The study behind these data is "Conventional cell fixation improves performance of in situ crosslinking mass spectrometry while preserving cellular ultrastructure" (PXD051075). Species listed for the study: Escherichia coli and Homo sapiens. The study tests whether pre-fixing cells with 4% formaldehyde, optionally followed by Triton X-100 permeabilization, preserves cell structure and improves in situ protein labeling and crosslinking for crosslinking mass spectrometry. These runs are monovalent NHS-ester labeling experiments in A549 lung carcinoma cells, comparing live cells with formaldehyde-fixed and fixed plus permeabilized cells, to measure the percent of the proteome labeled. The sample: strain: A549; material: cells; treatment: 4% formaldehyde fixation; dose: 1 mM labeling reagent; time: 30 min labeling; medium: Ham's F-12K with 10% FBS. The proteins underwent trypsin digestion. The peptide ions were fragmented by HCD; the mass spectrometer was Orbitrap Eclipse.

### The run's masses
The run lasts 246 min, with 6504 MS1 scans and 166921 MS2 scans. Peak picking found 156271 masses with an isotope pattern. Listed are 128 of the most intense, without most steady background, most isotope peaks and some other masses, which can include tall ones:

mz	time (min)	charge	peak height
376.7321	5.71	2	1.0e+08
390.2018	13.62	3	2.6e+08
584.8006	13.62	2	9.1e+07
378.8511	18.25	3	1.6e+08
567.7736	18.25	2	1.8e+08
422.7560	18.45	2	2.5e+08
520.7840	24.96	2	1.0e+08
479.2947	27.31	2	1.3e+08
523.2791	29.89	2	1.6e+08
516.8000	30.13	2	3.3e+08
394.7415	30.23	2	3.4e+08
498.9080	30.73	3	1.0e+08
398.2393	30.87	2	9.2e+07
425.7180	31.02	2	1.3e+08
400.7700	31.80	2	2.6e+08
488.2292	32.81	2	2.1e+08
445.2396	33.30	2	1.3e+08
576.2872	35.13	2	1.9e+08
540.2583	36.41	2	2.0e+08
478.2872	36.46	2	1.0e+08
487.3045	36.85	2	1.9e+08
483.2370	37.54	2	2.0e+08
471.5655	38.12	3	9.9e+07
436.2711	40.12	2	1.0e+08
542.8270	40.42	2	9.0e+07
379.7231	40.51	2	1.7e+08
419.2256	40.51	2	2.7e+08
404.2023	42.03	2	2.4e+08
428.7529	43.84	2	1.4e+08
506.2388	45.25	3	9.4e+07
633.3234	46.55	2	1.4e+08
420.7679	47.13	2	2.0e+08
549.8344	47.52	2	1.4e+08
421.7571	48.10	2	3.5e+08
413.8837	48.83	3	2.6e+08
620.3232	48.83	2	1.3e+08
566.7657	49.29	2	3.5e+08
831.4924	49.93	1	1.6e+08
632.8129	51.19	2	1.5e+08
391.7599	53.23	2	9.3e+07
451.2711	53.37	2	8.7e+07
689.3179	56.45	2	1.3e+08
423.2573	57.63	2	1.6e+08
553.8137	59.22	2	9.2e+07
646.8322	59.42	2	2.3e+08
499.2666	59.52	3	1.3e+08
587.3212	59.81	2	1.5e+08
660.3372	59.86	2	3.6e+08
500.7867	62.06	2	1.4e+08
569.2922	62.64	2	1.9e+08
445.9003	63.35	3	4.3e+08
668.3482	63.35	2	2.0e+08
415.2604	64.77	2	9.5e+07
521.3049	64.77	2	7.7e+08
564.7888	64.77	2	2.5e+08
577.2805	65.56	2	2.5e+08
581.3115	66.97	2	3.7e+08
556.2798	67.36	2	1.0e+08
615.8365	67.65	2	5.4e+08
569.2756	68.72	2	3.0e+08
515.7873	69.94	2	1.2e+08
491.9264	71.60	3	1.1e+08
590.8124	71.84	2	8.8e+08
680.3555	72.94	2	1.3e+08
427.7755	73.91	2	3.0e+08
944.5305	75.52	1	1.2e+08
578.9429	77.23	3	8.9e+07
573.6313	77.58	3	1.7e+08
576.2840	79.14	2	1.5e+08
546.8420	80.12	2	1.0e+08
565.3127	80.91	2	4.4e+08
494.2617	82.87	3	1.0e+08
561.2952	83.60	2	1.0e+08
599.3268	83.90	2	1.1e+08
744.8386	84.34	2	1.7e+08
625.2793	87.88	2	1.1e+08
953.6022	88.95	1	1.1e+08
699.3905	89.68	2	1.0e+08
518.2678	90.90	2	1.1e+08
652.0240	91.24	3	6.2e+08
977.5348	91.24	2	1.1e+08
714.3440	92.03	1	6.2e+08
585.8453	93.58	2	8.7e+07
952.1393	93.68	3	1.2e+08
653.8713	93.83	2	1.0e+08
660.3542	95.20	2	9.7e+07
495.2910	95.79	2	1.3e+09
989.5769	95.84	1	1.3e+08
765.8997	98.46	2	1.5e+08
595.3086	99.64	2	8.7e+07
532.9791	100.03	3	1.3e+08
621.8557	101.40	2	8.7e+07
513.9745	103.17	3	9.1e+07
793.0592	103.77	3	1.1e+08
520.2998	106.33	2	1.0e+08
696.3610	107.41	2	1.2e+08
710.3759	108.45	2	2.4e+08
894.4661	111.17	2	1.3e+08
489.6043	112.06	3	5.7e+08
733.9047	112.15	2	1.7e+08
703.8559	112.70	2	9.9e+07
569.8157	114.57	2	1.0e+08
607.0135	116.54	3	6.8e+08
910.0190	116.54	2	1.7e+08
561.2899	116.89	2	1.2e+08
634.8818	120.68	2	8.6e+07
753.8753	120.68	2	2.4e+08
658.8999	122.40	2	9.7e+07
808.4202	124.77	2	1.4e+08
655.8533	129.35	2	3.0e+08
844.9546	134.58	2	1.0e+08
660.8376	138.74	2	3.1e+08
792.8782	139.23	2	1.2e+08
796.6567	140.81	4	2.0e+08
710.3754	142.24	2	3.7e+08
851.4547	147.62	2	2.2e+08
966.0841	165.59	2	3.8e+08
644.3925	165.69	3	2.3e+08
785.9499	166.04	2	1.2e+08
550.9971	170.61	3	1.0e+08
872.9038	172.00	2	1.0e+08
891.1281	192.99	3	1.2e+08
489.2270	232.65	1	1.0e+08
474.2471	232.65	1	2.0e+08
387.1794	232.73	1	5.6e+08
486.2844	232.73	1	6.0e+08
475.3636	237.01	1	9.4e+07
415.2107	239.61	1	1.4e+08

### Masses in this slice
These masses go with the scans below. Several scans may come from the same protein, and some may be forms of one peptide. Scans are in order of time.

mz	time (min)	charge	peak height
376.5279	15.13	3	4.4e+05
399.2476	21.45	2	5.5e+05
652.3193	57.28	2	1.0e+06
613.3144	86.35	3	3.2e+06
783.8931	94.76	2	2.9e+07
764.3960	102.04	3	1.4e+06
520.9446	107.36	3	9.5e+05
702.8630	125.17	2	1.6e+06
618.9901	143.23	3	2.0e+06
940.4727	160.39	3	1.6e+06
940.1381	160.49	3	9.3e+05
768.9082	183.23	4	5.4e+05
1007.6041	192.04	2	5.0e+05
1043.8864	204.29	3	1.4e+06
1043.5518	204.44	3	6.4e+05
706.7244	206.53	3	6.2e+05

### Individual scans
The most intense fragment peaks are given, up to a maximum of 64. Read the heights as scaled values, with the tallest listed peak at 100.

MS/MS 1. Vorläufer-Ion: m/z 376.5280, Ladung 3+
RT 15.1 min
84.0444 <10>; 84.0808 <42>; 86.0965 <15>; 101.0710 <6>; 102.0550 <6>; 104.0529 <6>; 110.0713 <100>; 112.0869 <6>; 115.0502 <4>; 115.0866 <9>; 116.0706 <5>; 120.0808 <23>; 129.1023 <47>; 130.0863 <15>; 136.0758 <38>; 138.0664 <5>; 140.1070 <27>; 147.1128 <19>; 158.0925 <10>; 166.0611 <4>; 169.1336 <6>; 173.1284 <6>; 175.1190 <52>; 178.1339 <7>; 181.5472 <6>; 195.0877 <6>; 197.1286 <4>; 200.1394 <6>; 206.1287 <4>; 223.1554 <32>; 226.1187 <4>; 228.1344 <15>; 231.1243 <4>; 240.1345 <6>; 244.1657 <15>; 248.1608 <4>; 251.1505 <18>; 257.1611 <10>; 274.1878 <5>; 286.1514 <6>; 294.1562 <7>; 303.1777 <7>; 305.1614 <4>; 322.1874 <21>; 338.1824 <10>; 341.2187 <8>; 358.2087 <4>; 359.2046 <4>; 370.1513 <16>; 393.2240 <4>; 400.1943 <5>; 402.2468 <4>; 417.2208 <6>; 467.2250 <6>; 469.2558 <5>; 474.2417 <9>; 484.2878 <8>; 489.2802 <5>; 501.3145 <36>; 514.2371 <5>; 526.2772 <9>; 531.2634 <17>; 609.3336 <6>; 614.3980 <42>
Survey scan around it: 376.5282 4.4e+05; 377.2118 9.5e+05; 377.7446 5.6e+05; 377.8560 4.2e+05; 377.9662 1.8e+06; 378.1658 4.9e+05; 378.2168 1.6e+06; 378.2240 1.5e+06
Fragment matches:
84.04 → Imm-Q-NH3
101.07 → Imm-Q
110.07 → Imm-H
112.09 → Imm-R-NH3
120.08 → Imm-F
158.09 → y1-NH3
175.12 → y1
286.15 → y2-NH3
303.18 → y2
305.16 → b2-NH3
322.19 → b2
400.19 → y3-NH3
417.22 → y3
469.26 → b3
474.24 → y4
514.24 → y5-NH3
526.28 → b4
531.26 → y5
Ranked matches:
#1 K(+56.03)HFGAGGNQR | 0.65
#2 (+56.03)-KHFGAGGNQR | 0.10
#3 anything else | 0.25
Same sequence; the site is what is uncertain.

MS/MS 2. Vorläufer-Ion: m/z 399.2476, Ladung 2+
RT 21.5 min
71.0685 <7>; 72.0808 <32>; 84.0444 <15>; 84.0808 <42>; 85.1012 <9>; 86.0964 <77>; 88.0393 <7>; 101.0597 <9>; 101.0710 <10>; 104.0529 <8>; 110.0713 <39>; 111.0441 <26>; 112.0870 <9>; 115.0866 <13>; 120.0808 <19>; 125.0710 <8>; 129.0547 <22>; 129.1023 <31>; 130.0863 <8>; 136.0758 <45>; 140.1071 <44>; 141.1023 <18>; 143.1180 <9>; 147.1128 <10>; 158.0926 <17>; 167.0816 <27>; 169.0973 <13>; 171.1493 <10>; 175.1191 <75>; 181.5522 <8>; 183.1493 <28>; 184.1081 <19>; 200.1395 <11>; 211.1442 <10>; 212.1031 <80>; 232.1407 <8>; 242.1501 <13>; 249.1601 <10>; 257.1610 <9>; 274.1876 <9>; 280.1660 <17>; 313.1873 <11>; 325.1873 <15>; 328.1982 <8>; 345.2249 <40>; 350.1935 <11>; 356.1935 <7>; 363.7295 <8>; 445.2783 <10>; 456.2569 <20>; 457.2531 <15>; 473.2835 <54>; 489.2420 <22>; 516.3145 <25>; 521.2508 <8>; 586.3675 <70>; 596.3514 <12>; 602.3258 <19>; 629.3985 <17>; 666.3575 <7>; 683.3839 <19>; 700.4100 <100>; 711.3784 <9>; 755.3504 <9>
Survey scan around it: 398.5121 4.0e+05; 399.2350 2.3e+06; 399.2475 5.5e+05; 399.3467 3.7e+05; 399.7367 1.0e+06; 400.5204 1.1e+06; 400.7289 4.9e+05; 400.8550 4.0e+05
Fragment matches:
84.08 → Imm-K-NH3
86.10 → Imm-L/I
129.10 → y1-H2O
130.09 → y1-NH3
141.10 → a2
147.11 → y1
169.10 → b2
363.73 → y7^2+
445.28 → y4
516.31 → y5
629.40 → y6
Ranked matches:
#1 APLAGK(+56.03)GK | 0.40
#2 anything else | 0.60

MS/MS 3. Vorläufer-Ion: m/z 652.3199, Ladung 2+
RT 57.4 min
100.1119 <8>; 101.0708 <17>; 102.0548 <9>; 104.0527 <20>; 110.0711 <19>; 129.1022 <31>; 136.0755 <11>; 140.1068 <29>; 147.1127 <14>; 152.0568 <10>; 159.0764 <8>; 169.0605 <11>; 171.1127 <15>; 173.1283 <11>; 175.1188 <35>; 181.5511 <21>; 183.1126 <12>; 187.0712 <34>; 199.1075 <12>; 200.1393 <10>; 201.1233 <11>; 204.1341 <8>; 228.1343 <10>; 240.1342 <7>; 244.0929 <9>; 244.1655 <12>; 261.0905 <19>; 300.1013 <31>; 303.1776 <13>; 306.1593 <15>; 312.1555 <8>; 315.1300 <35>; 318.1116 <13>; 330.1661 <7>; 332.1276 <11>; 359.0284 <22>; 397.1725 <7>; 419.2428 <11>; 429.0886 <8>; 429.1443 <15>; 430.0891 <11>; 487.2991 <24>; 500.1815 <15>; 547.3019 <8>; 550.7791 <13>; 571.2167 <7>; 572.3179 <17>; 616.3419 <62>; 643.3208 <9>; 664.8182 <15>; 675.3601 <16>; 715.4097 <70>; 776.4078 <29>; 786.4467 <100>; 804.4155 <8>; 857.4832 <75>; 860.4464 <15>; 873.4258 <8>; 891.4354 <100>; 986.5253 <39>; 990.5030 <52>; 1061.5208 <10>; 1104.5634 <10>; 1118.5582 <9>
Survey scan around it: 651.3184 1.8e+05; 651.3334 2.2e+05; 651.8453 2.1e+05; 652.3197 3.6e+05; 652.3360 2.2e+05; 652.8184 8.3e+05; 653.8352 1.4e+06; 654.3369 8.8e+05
Fragment matches:
101.07 → Imm-Q
102.05 → a1
104.05 → Imm-M
159.08 → a2
169.06 → b2-H2O
171.11 → internal AV
175.12 → y1
187.07 → b2
261.09 → internal ME
300.10 → b3-H2O
303.18 → y2
318.11 → b3
332.13 → internal MEA
429.14 → b4-H2O
487.30 → y3
500.18 → b5-H2O
550.78 → y9-NH3^2+
571.22 → b6-H2O
616.34 → y4
715.41 → y5
786.45 → y6
857.48 → y7
986.53 → y8
Ranked matches:
#1 EGMEAAVEK(+56.03)QR | 0.90

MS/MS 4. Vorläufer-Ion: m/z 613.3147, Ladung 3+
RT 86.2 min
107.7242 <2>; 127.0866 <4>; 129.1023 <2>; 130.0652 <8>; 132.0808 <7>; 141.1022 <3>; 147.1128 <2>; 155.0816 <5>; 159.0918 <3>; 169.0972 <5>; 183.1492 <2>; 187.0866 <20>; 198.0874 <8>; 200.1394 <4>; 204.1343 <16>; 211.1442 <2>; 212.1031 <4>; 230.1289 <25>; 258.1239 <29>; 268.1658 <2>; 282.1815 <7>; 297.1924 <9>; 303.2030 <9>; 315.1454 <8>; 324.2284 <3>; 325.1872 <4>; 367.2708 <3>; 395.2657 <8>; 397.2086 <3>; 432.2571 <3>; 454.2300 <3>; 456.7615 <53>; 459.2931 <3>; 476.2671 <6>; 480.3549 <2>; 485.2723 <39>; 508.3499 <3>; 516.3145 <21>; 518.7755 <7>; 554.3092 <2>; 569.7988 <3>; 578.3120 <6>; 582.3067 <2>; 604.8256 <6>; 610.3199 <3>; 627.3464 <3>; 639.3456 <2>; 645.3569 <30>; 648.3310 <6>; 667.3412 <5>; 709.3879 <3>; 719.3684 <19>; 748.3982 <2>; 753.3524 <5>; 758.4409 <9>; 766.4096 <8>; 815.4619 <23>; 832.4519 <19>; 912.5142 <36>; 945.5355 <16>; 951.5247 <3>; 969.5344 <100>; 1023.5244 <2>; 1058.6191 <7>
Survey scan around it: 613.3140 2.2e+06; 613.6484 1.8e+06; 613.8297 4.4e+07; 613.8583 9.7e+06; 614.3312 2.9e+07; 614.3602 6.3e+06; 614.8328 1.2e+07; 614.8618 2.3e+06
Fragment matches:
129.10 → y1-H2O
147.11 → y1
200.14 → a2
753.35 → y7
Ranked matches:
#1 NLTVILSDASAPGEGEHK | 0.60
#2 anything else | 0.40
Likely also present: AWGPGLEGGVVGK (2+, m/z 613.83): y2 204.13, b2 258.12, y3 303.20, b3 315.15, y5 459.29, y6 516.31, b6 582.31, y7 645.36, y8 758.44, y9 815.46, y10 912.51, y11 969.53, b11 1023.52

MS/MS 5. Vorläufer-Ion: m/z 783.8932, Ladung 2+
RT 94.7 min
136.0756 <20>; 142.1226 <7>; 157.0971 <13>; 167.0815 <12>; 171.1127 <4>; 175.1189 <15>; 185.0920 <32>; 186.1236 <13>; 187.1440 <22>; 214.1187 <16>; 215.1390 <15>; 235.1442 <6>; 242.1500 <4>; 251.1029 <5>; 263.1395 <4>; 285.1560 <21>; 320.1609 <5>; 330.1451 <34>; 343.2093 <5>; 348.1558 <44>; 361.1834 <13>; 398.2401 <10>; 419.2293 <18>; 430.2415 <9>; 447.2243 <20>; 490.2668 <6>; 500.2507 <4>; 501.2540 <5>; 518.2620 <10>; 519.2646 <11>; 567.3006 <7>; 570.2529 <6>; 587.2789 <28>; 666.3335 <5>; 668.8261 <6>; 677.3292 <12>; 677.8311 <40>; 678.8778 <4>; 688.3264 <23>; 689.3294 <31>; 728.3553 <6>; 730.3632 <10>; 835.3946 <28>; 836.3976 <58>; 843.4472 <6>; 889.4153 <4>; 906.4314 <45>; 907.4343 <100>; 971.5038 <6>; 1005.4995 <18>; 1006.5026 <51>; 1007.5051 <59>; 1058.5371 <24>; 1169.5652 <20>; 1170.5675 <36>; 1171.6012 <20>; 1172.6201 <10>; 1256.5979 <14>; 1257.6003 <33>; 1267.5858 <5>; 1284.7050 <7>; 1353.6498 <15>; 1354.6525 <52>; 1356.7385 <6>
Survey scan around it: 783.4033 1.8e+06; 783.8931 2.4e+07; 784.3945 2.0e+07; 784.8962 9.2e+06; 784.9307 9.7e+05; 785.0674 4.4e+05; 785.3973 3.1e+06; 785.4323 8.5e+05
Fragment matches:
136.08 → Imm-Y
175.12 → y1
187.14 → a2
215.14 → b2
361.18 → y3
570.25 → y5-NH3
587.28 → y5
688.33 → y6
835.39 → y7
906.43 → y8
1005.50 → y9
Ranked matches:
#1 ITPSYVAFTPEGER | 0.99

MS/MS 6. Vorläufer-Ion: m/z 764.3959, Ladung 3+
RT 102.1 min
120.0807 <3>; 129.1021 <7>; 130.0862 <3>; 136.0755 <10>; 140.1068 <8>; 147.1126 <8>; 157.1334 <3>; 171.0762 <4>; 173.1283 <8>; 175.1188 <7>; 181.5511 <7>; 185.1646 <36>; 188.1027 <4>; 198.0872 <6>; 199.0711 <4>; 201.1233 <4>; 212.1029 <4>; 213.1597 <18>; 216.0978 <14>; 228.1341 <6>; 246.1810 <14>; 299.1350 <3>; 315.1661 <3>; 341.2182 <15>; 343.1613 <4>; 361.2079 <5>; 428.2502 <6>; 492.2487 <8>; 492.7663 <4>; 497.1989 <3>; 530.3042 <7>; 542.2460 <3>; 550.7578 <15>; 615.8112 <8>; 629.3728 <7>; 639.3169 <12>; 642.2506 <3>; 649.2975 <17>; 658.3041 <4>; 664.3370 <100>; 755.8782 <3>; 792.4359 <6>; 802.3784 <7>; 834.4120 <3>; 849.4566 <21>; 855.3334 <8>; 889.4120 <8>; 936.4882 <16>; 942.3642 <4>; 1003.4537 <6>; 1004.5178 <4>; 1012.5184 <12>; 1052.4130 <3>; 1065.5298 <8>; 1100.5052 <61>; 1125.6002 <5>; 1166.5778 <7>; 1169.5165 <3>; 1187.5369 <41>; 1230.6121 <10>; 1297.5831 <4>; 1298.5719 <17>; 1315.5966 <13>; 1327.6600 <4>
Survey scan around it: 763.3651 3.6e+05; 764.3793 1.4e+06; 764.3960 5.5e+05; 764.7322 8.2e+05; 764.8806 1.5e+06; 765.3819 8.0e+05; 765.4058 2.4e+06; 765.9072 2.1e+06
Fragment matches:
136.08 → Imm-Y
175.12 → y1
530.30 → y4
629.37 → y5
792.44 → b7
849.46 → b8
936.49 → y8
1012.52 → b9
1065.53 → y9
1125.60 → b10
1166.58 → y10
Ranked matches:
#1 NVVHK(+56.03)TGGYLTESGYVNLQR | 0.25
#2 anything else | 0.75

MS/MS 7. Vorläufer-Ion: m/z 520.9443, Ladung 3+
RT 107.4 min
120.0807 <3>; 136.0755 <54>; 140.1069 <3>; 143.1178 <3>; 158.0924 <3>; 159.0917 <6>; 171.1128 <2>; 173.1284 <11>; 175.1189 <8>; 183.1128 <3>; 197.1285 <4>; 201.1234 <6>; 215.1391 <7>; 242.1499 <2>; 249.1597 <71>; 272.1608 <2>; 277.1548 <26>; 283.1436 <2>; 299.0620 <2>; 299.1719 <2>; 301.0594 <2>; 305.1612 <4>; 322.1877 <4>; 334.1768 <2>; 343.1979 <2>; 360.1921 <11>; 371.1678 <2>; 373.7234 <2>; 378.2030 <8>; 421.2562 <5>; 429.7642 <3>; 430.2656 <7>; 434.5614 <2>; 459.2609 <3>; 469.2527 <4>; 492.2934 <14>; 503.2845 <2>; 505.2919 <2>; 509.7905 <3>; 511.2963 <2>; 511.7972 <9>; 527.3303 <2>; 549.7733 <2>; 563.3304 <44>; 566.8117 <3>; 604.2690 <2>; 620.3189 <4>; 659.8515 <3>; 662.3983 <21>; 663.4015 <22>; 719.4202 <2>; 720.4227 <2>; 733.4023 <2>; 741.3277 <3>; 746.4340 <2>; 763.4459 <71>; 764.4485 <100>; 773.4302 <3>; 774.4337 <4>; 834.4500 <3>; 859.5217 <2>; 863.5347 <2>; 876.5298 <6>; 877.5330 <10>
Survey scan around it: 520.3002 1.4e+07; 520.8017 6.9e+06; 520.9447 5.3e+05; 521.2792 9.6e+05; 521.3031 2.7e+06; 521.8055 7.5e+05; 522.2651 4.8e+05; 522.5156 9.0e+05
Fragment matches:
158.09 → y1-NH3
159.09 → Imm-W
175.12 → y1
215.14 → a2
505.29 → y4
509.79 → y8^2+
566.81 → y9^2+
620.32 → y5
659.85 → y10^2+
733.40 → y6
834.45 → y7
Ranked matches:
#1 ELWNK(+56.03)TIDAMKR | 0.40
#2 anything else | 0.60

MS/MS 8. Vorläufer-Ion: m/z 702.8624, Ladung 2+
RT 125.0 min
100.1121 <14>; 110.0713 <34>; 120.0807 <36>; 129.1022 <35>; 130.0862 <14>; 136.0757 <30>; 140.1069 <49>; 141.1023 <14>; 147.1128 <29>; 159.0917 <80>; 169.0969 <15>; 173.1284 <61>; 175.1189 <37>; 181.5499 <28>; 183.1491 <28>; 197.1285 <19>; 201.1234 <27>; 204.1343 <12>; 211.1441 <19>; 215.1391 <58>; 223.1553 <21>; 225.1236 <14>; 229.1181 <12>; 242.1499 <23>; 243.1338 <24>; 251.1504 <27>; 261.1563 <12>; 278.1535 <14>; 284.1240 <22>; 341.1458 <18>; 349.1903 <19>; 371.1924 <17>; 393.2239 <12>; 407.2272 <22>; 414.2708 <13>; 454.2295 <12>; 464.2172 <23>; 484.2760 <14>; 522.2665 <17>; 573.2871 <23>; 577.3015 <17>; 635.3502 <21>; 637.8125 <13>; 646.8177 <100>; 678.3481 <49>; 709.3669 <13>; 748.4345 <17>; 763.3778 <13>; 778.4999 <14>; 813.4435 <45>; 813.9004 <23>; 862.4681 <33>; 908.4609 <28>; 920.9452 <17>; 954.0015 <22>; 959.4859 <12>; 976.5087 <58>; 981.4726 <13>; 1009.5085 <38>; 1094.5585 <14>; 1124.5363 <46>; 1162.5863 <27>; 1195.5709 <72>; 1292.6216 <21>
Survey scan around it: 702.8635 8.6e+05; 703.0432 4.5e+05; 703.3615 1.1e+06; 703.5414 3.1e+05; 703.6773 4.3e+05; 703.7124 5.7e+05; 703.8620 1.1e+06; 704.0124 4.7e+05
Fragment matches:
129.10 → y1-H2O
130.09 → y1-NH3
147.11 → y1
159.09 → Imm-W
215.14 → a2
225.12 → b2-H2O
243.13 → b2
278.15 → y2
349.19 → y3
464.22 → y4
573.29 → y9-NH3^2+
577.30 → y5
678.35 → y6
709.37 → b5-H2O
862.47 → y7
959.49 → y8-NH3
976.51 → y8
1162.59 → y9
Ranked matches:
#1 ELWNK(+56.03)TIDAMK | 0.90

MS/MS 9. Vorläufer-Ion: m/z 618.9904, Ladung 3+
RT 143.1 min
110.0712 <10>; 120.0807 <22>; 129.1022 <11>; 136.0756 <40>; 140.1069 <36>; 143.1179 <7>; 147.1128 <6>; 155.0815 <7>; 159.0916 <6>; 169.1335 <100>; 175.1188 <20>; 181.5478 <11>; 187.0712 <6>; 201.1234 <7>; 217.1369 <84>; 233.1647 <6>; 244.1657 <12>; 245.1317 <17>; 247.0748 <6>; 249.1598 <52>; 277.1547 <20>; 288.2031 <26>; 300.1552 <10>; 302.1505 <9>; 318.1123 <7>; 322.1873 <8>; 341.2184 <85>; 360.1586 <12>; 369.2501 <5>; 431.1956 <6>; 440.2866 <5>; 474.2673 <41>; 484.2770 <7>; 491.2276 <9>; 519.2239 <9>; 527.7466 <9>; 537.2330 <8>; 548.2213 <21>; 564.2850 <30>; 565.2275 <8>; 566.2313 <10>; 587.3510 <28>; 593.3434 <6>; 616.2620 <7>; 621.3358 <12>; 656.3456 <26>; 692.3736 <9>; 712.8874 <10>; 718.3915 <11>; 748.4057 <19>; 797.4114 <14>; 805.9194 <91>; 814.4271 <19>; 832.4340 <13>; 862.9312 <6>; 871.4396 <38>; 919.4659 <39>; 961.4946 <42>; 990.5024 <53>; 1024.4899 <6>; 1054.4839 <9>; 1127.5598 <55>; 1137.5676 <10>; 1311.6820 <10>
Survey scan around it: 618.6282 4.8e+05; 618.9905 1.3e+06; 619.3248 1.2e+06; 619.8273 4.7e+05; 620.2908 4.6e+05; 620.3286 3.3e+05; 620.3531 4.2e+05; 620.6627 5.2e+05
Fragment matches:
110.07 → Imm-H
175.12 → y1
187.07 → internal DA
217.14 → a2
245.13 → b2
247.07 → internal MD
288.20 → y2
300.16 → internal DAL
302.15 → internal MLG
318.11 → internal MDA
322.19 → internal K(+56.03)H
360.16 → b3
369.25 → internal ALK(+56.03)
431.20 → b4
474.27 → y4
484.28 → internal DALK(+56.03)
564.29 → y10^2+
587.35 → y5
656.35 → y11^2+
712.89 → y12^2+
718.39 → y6
748.41 → y13^2+
797.41 → y14-NH3^2+
805.92 → y14^2+
814.43 → y7-H2O
832.43 → y7
862.93 → y15-NH3^2+
871.44 → y15^2+
919.47 → y8
990.50 → y9
1127.56 → y10
1137.57 → b10
1311.68 → y11
Ranked matches:
#1 LMDALK(+56.03)HASNMLGELR | 0.90

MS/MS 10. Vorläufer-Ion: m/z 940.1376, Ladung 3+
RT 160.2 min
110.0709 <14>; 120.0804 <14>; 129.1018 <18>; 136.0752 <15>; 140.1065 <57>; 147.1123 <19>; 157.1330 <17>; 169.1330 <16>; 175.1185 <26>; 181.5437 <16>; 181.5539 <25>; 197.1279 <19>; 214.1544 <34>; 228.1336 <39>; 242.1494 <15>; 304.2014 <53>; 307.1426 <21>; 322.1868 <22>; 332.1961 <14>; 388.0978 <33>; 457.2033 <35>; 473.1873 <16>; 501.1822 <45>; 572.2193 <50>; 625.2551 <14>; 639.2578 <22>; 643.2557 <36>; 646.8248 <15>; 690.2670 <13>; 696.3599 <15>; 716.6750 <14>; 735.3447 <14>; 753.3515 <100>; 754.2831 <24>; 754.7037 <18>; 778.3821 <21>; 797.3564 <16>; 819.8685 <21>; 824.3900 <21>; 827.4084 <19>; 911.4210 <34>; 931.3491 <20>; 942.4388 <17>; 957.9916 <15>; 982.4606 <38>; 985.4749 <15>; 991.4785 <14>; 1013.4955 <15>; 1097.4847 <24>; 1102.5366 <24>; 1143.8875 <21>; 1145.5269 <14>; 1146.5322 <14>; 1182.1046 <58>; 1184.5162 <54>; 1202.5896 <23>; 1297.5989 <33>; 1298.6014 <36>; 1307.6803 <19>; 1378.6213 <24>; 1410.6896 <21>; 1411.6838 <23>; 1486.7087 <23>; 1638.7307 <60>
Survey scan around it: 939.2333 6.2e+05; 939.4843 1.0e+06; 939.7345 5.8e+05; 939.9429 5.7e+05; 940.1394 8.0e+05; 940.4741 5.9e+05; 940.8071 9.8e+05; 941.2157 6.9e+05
Fragment matches:
110.07 → Imm-H
129.10 → y1-H2O
147.11 → y1
228.13 → b2
457.20 → b4
735.34 → y7-H2O
753.35 → y7
797.36 → b7
824.39 → y8
911.42 → y9
982.46 → y10
1097.48 → y11
1184.52 → y12
1297.60 → y13
1298.60 → y13 isotope
1410.69 → y14
1411.68 → y14 isotope
Ranked matches:
#1 LNNDPGWK(+56.03)NLTVILSDASAPGEGEHK | 0.40
#2 anything else | 0.60

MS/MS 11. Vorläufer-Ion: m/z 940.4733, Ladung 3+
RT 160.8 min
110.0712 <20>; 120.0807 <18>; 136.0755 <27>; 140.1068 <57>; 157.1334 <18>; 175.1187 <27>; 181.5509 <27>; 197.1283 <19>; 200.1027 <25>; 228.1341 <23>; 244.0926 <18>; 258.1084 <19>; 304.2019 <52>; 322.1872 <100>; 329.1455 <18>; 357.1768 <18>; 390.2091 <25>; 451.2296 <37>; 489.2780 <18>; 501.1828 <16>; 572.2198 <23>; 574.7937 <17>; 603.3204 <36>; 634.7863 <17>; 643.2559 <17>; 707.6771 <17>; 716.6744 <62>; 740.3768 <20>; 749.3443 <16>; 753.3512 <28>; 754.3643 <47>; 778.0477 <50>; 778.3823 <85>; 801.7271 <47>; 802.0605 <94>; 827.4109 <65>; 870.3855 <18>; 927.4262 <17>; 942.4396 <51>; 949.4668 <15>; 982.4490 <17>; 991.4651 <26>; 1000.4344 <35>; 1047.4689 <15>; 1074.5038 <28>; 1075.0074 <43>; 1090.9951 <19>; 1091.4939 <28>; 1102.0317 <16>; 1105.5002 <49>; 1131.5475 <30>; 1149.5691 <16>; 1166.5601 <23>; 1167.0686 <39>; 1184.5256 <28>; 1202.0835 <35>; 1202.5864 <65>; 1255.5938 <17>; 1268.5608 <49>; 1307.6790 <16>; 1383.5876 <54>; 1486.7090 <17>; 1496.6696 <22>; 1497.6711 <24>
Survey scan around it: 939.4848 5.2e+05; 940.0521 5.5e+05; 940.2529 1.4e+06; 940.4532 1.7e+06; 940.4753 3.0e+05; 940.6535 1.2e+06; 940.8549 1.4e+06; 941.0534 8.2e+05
Fragment matches:
110.07 → Imm-H
228.13 → b2
753.35 → y7
982.45 → y10
1166.56 → b22-NH3^2+
1167.07 → b22-NH3^2+ isotope
1184.53 → y12
Ranked matches:
#1 LNNDPGWK(+56.03)NLTVILSDASAPGEGEHK picked at isotope +1 | 0.40
#2 anything else | 0.60

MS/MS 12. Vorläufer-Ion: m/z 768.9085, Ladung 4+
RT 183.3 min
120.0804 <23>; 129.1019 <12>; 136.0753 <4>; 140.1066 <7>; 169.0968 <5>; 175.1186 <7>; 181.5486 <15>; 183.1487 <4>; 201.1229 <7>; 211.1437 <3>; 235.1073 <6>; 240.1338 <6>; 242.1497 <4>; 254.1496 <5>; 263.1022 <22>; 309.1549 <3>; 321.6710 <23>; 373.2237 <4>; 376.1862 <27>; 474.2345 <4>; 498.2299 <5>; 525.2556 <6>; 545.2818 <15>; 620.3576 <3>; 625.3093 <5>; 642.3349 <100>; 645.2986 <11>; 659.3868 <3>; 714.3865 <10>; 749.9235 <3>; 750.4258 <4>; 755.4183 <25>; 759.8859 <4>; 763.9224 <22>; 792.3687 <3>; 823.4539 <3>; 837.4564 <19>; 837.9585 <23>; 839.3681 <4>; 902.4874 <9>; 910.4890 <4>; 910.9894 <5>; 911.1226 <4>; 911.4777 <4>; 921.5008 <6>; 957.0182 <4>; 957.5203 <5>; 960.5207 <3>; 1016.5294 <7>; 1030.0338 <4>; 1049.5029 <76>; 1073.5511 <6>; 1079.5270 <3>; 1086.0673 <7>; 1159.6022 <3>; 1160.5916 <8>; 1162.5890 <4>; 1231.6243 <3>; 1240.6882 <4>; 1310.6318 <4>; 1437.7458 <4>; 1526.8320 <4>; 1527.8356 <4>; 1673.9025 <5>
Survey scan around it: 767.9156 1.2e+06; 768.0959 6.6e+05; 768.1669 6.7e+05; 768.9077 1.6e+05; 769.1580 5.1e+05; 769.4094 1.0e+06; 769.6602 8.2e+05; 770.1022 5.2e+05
Fragment matches:
120.08 → Imm-F
169.10 → internal PA
175.12 → y1
183.15 → internal PL-CO
211.14 → internal PL
240.13 → internal PAA
242.15 → internal QL
321.67 → y5^2+
373.22 → internal KPF
498.23 → internal PAASGN
545.28 → y4
620.36 → b11^2+
625.31 → y5-NH3
642.33 → y5
659.39 → b6
714.39 → b13^2+
755.42 → y6
763.92 → b14^2+
837.46 → b15^2+
837.96 → b15^2+ isotope
902.49 → y7
921.50 → b17^2+
957.02 → b18^2+
957.52 → b18^2+ isotope
1016.53 → y8
1073.55 → y9
1086.07 → b21^2+
1159.60 → b22^2+
1160.59 → y10
1231.62 → y11
1526.83 → b14
1527.84 → b14 isotope
1673.90 → b15
Ranked matches:
#1 GTKPFKPLEQLMGVFPAASGNFLPPSWR | 0.99
Likely also present: DFLIPIAWYEDR (2+, m/z 769.39): b2 263.10, b3 376.19, y6 839.37, y8 1049.50, y9 1162.59

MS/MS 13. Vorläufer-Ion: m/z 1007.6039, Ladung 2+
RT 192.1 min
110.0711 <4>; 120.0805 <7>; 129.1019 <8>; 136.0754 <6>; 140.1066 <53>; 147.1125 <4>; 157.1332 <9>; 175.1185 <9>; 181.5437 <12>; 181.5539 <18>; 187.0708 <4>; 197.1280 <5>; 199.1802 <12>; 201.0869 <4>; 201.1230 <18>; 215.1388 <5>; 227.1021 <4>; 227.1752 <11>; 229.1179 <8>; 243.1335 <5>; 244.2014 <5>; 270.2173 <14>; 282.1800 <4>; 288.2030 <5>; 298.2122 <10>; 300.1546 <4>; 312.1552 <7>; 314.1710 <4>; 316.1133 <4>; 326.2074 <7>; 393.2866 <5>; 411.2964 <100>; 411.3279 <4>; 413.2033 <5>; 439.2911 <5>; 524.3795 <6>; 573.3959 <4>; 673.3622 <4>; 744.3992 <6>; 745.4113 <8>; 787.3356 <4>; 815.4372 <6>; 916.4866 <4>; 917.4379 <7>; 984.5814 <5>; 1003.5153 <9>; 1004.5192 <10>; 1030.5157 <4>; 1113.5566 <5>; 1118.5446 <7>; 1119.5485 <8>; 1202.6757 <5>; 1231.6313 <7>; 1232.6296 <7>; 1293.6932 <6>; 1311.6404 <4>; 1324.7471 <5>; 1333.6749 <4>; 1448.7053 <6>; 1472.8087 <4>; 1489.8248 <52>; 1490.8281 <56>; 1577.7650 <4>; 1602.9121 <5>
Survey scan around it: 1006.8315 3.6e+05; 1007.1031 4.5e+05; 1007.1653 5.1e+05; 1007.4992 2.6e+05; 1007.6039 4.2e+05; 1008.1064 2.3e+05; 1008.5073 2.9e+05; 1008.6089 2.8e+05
Fragment matches:
129.10 → y1-H2O
136.08 → Imm-Y
147.11 → y1
199.18 → a2
227.18 → b2
312.16 → internal PVD
393.29 → b3-H2O
411.30 → b3
413.20 → internal PVDT
524.38 → b4
573.40 → y5
745.41 → y13^2+
1293.69 → y11
1472.81 → y13-NH3
1489.82 → y13
1490.83 → y13 isotope
1602.91 → y14
Ranked matches:
#1 LLK(+56.03)IPVDTYNNILTVLK picked at isotope +1 | 0.40
#2 anything else | 0.60

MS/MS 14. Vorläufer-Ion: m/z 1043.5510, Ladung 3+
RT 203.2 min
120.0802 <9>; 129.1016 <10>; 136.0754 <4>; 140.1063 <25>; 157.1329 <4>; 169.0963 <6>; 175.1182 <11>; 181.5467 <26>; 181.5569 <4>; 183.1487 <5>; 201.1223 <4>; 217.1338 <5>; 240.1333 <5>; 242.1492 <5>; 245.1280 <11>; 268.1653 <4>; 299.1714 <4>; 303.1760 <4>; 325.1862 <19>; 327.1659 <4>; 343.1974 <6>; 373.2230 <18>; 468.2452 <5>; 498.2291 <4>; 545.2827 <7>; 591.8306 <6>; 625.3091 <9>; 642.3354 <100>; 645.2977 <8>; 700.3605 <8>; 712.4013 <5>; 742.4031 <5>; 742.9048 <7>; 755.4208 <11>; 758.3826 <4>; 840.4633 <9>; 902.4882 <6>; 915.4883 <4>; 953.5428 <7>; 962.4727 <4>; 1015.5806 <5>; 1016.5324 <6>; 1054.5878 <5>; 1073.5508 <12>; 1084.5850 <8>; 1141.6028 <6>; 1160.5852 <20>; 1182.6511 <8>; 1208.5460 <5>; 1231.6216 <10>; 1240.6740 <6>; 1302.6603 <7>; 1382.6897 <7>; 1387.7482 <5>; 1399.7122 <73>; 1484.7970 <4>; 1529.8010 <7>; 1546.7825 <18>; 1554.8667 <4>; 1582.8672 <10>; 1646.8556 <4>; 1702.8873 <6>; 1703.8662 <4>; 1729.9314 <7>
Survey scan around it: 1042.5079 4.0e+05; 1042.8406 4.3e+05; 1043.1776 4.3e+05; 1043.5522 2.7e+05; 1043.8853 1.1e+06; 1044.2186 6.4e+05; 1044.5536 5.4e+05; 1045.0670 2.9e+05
Against scan 12, the neutral mass is about 56.03 Da heavier. The peaks in common include that scan's y4, y5, y6, y7, y8, y9, y10 and y11. Moved by the same mass, divided by the ion's charge: that scan's b13^2+ to 742.40, b14 to 1582.87, b15 to 1729.93.
Fragment matches:
120.08 → Imm-F
169.10 → internal PA
175.12 → y1
217.13 → internal PF-CO
240.13 → internal PAA
242.15 → internal QL
245.13 → internal PF
325.19 → b3-H2O
327.17 → internal PAAS
343.20 → b3
373.22 → internal PFK
468.25 → internal PLEQ
498.23 → internal PAASGN
545.28 → y4
591.83 → b10^2+
625.31 → y5-NH3
642.34 → y5
700.36 → y13^2+
712.40 → internal PFKPLE
742.40 → b13^2+
742.90 → b13^2+ isotope
755.42 → y6
902.49 → y7
1016.53 → y8
1054.59 → b9
1073.55 → y9
1160.59 → y10
1182.65 → b10
1231.62 → y11
1302.66 → y12
1382.69 → y13-NH3
1399.71 → y13
1546.78 → y14
1554.87 → a14
1582.87 → b14
1729.93 → b15
Ranked matches:
#1 GTK(+56.03)PFKPLEQLMGVFPAASGNFLPPSWR | 0.90

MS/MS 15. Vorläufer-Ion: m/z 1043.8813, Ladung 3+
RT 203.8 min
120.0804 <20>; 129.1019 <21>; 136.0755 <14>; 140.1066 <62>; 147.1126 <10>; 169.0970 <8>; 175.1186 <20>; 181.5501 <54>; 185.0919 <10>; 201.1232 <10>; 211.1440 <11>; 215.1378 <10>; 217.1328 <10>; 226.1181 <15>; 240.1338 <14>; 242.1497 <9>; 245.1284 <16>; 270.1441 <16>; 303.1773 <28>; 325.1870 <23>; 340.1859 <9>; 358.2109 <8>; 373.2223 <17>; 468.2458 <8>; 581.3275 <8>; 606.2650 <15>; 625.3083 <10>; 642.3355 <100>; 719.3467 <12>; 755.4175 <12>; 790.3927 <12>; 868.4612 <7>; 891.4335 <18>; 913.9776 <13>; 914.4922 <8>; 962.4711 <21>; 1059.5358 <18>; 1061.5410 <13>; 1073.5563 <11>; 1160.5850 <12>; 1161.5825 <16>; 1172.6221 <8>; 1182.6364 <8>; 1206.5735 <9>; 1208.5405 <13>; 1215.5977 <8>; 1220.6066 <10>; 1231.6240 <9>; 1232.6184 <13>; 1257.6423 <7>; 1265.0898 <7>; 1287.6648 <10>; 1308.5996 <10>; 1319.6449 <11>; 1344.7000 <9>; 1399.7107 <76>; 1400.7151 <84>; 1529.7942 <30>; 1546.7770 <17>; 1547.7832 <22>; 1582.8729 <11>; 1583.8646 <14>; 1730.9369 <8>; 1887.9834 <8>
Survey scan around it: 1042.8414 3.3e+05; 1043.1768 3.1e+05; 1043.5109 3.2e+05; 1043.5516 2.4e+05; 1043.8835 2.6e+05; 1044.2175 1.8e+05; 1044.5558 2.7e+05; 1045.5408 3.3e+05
Fragment matches:
120.08 → Imm-F
175.12 → y1
240.13 → internal PAA
270.14 → b3-NH3
340.19 → internal PLE
358.21 → internal FLP
373.22 → internal KPF
468.25 → internal PLEQ
581.33 → internal PLEQL
625.31 → y5-NH3
642.34 → y5
755.42 → y6
914.49 → b16^2+
1073.56 → y9
1160.59 → y10
1161.58 → y10 isotope
1231.62 → y11
1232.62 → y11 isotope
1399.71 → y13
1400.72 → y13 isotope
1546.78 → y14
1547.78 → y14 isotope
1583.86 → b14
1730.94 → b15
Ranked matches:
#1 GTKPFK(+57.02)PLEQLMGVFPAASGNFLPPSWR | 0.25
#2 GTKPFKPLEQLM(+57.02)GVFPAASGNFLPPSWR | 0.05
#3 anything else | 0.70
Same sequence; the site is what is uncertain.

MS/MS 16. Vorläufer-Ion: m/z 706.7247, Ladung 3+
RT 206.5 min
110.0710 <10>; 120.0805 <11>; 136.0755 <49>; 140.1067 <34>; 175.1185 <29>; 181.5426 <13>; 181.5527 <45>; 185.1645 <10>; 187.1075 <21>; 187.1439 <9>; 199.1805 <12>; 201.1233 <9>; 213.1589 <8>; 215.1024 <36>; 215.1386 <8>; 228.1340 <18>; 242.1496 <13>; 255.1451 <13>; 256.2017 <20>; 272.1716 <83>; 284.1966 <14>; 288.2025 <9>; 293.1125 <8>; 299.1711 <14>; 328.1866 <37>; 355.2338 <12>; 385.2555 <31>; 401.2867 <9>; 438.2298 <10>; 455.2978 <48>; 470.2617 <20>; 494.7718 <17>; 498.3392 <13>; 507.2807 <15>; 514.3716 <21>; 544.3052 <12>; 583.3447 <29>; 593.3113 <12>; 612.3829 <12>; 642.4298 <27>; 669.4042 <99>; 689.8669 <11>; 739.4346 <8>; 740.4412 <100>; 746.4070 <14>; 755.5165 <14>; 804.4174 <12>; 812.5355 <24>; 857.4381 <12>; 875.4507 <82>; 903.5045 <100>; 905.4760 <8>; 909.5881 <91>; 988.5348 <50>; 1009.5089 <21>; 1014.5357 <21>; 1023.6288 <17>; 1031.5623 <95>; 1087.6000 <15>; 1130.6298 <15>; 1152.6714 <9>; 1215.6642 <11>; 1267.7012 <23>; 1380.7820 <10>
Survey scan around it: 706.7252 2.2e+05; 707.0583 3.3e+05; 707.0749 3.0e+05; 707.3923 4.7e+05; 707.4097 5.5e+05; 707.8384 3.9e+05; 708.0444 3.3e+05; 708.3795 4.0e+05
Fragment matches:
136.08 → Imm-Y
175.12 → y1
185.16 → internal LV-CO
213.16 → internal LV
228.13 → internal VQ
255.15 → y2-NH3
256.20 → a2
272.17 → y2
284.20 → b2
293.11 → internal YE
355.23 → b3
385.26 → y3
438.23 → b7^2+
470.26 → b4
494.77 → b8^2+
498.34 → y4
544.31 → b9^2+
583.34 → b5
612.38 → y5
669.40 → y6
689.87 → b11^2+
740.44 → y7
746.41 → b6
857.44 → b7-H2O
875.45 → b7
903.50 → y8
988.53 → b8
1014.54 → y9-NH3
1031.56 → y9
1087.60 → b9
1130.63 → y10
1215.66 → b10
Ranked matches:
#1 (+56.03)-KVADLYELVQYAGNIIPR | 0.60
#2 K(+56.03)VADLYELVQYAGNIIPR | 0.25
#3 anything else | 0.15
Same sequence; the site is what is uncertain.

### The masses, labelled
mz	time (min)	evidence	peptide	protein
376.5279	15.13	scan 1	K(+56.03)HFGAGGNQR (uncertain)	VPS35, if the peptide is right
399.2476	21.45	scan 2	APLAGK(+56.03)GK (only a guess)	RSL24D1, if the peptide is right
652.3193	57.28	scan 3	EGMEAAVEK(+56.03)QR	XRN2
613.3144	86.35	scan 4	NLTVILSDASAPGEGEHK (uncertain)	XRN2, if the peptide is right
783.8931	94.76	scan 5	ITPSYVAFTPEGER	HSPA5
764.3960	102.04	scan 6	NVVHK(+56.03)TGGYLTESGYVNLQR (only a guess)	XRN2, if the peptide is right
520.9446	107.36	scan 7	ELWNK(+56.03)TIDAMKR (only a guess)	RSL24D1, if the peptide is right
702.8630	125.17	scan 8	ELWNK(+56.03)TIDAMK	RSL24D1
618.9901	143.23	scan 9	LMDALK(+56.03)HASNMLGELR	VPS35
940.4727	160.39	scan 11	LNNDPGWK(+56.03)NLTVILSDASAPGEGEHK picked at isotope +1 (only a guess)	XRN2, if the peptide is right
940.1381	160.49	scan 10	LNNDPGWK(+56.03)NLTVILSDASAPGEGEHK (only a guess)	XRN2, if the peptide is right
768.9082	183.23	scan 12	GTKPFKPLEQLMGVFPAASGNFLPPSWR	XRN2
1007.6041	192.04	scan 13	LLK(+56.03)IPVDTYNNILTVLK picked at isotope +1 (only a guess)	VPS35, if the peptide is right
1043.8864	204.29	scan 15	GTKPFK(+57.02)PLEQLMGVFPAASGNFLPPSWR (only a guess)	XRN2, if the peptide is right
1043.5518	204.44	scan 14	GTK(+56.03)PFKPLEQLMGVFPAASGNFLPPSWR	XRN2
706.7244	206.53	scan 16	(+56.03)-KVADLYELVQYAGNIIPR (site uncertain)	VPS35

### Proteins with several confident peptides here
- Scans 3, 12 and 14: 2 peptides of 5'-3' exoribonuclease 2 (XRN2, Q9H0D6). These scans cover residues 124-134 and 588-615 of its 950 residues. Scans 4, 6, 10, 11 and 15 may belong here too.
- Scans 9 and 16: 2 peptides of Vacuolar protein sorting-associated protein 35 (VPS35, Q96QK1). These scans cover residues 39-54 and 90-107 of its 796 residues. Scans 1 and 13 may belong here too.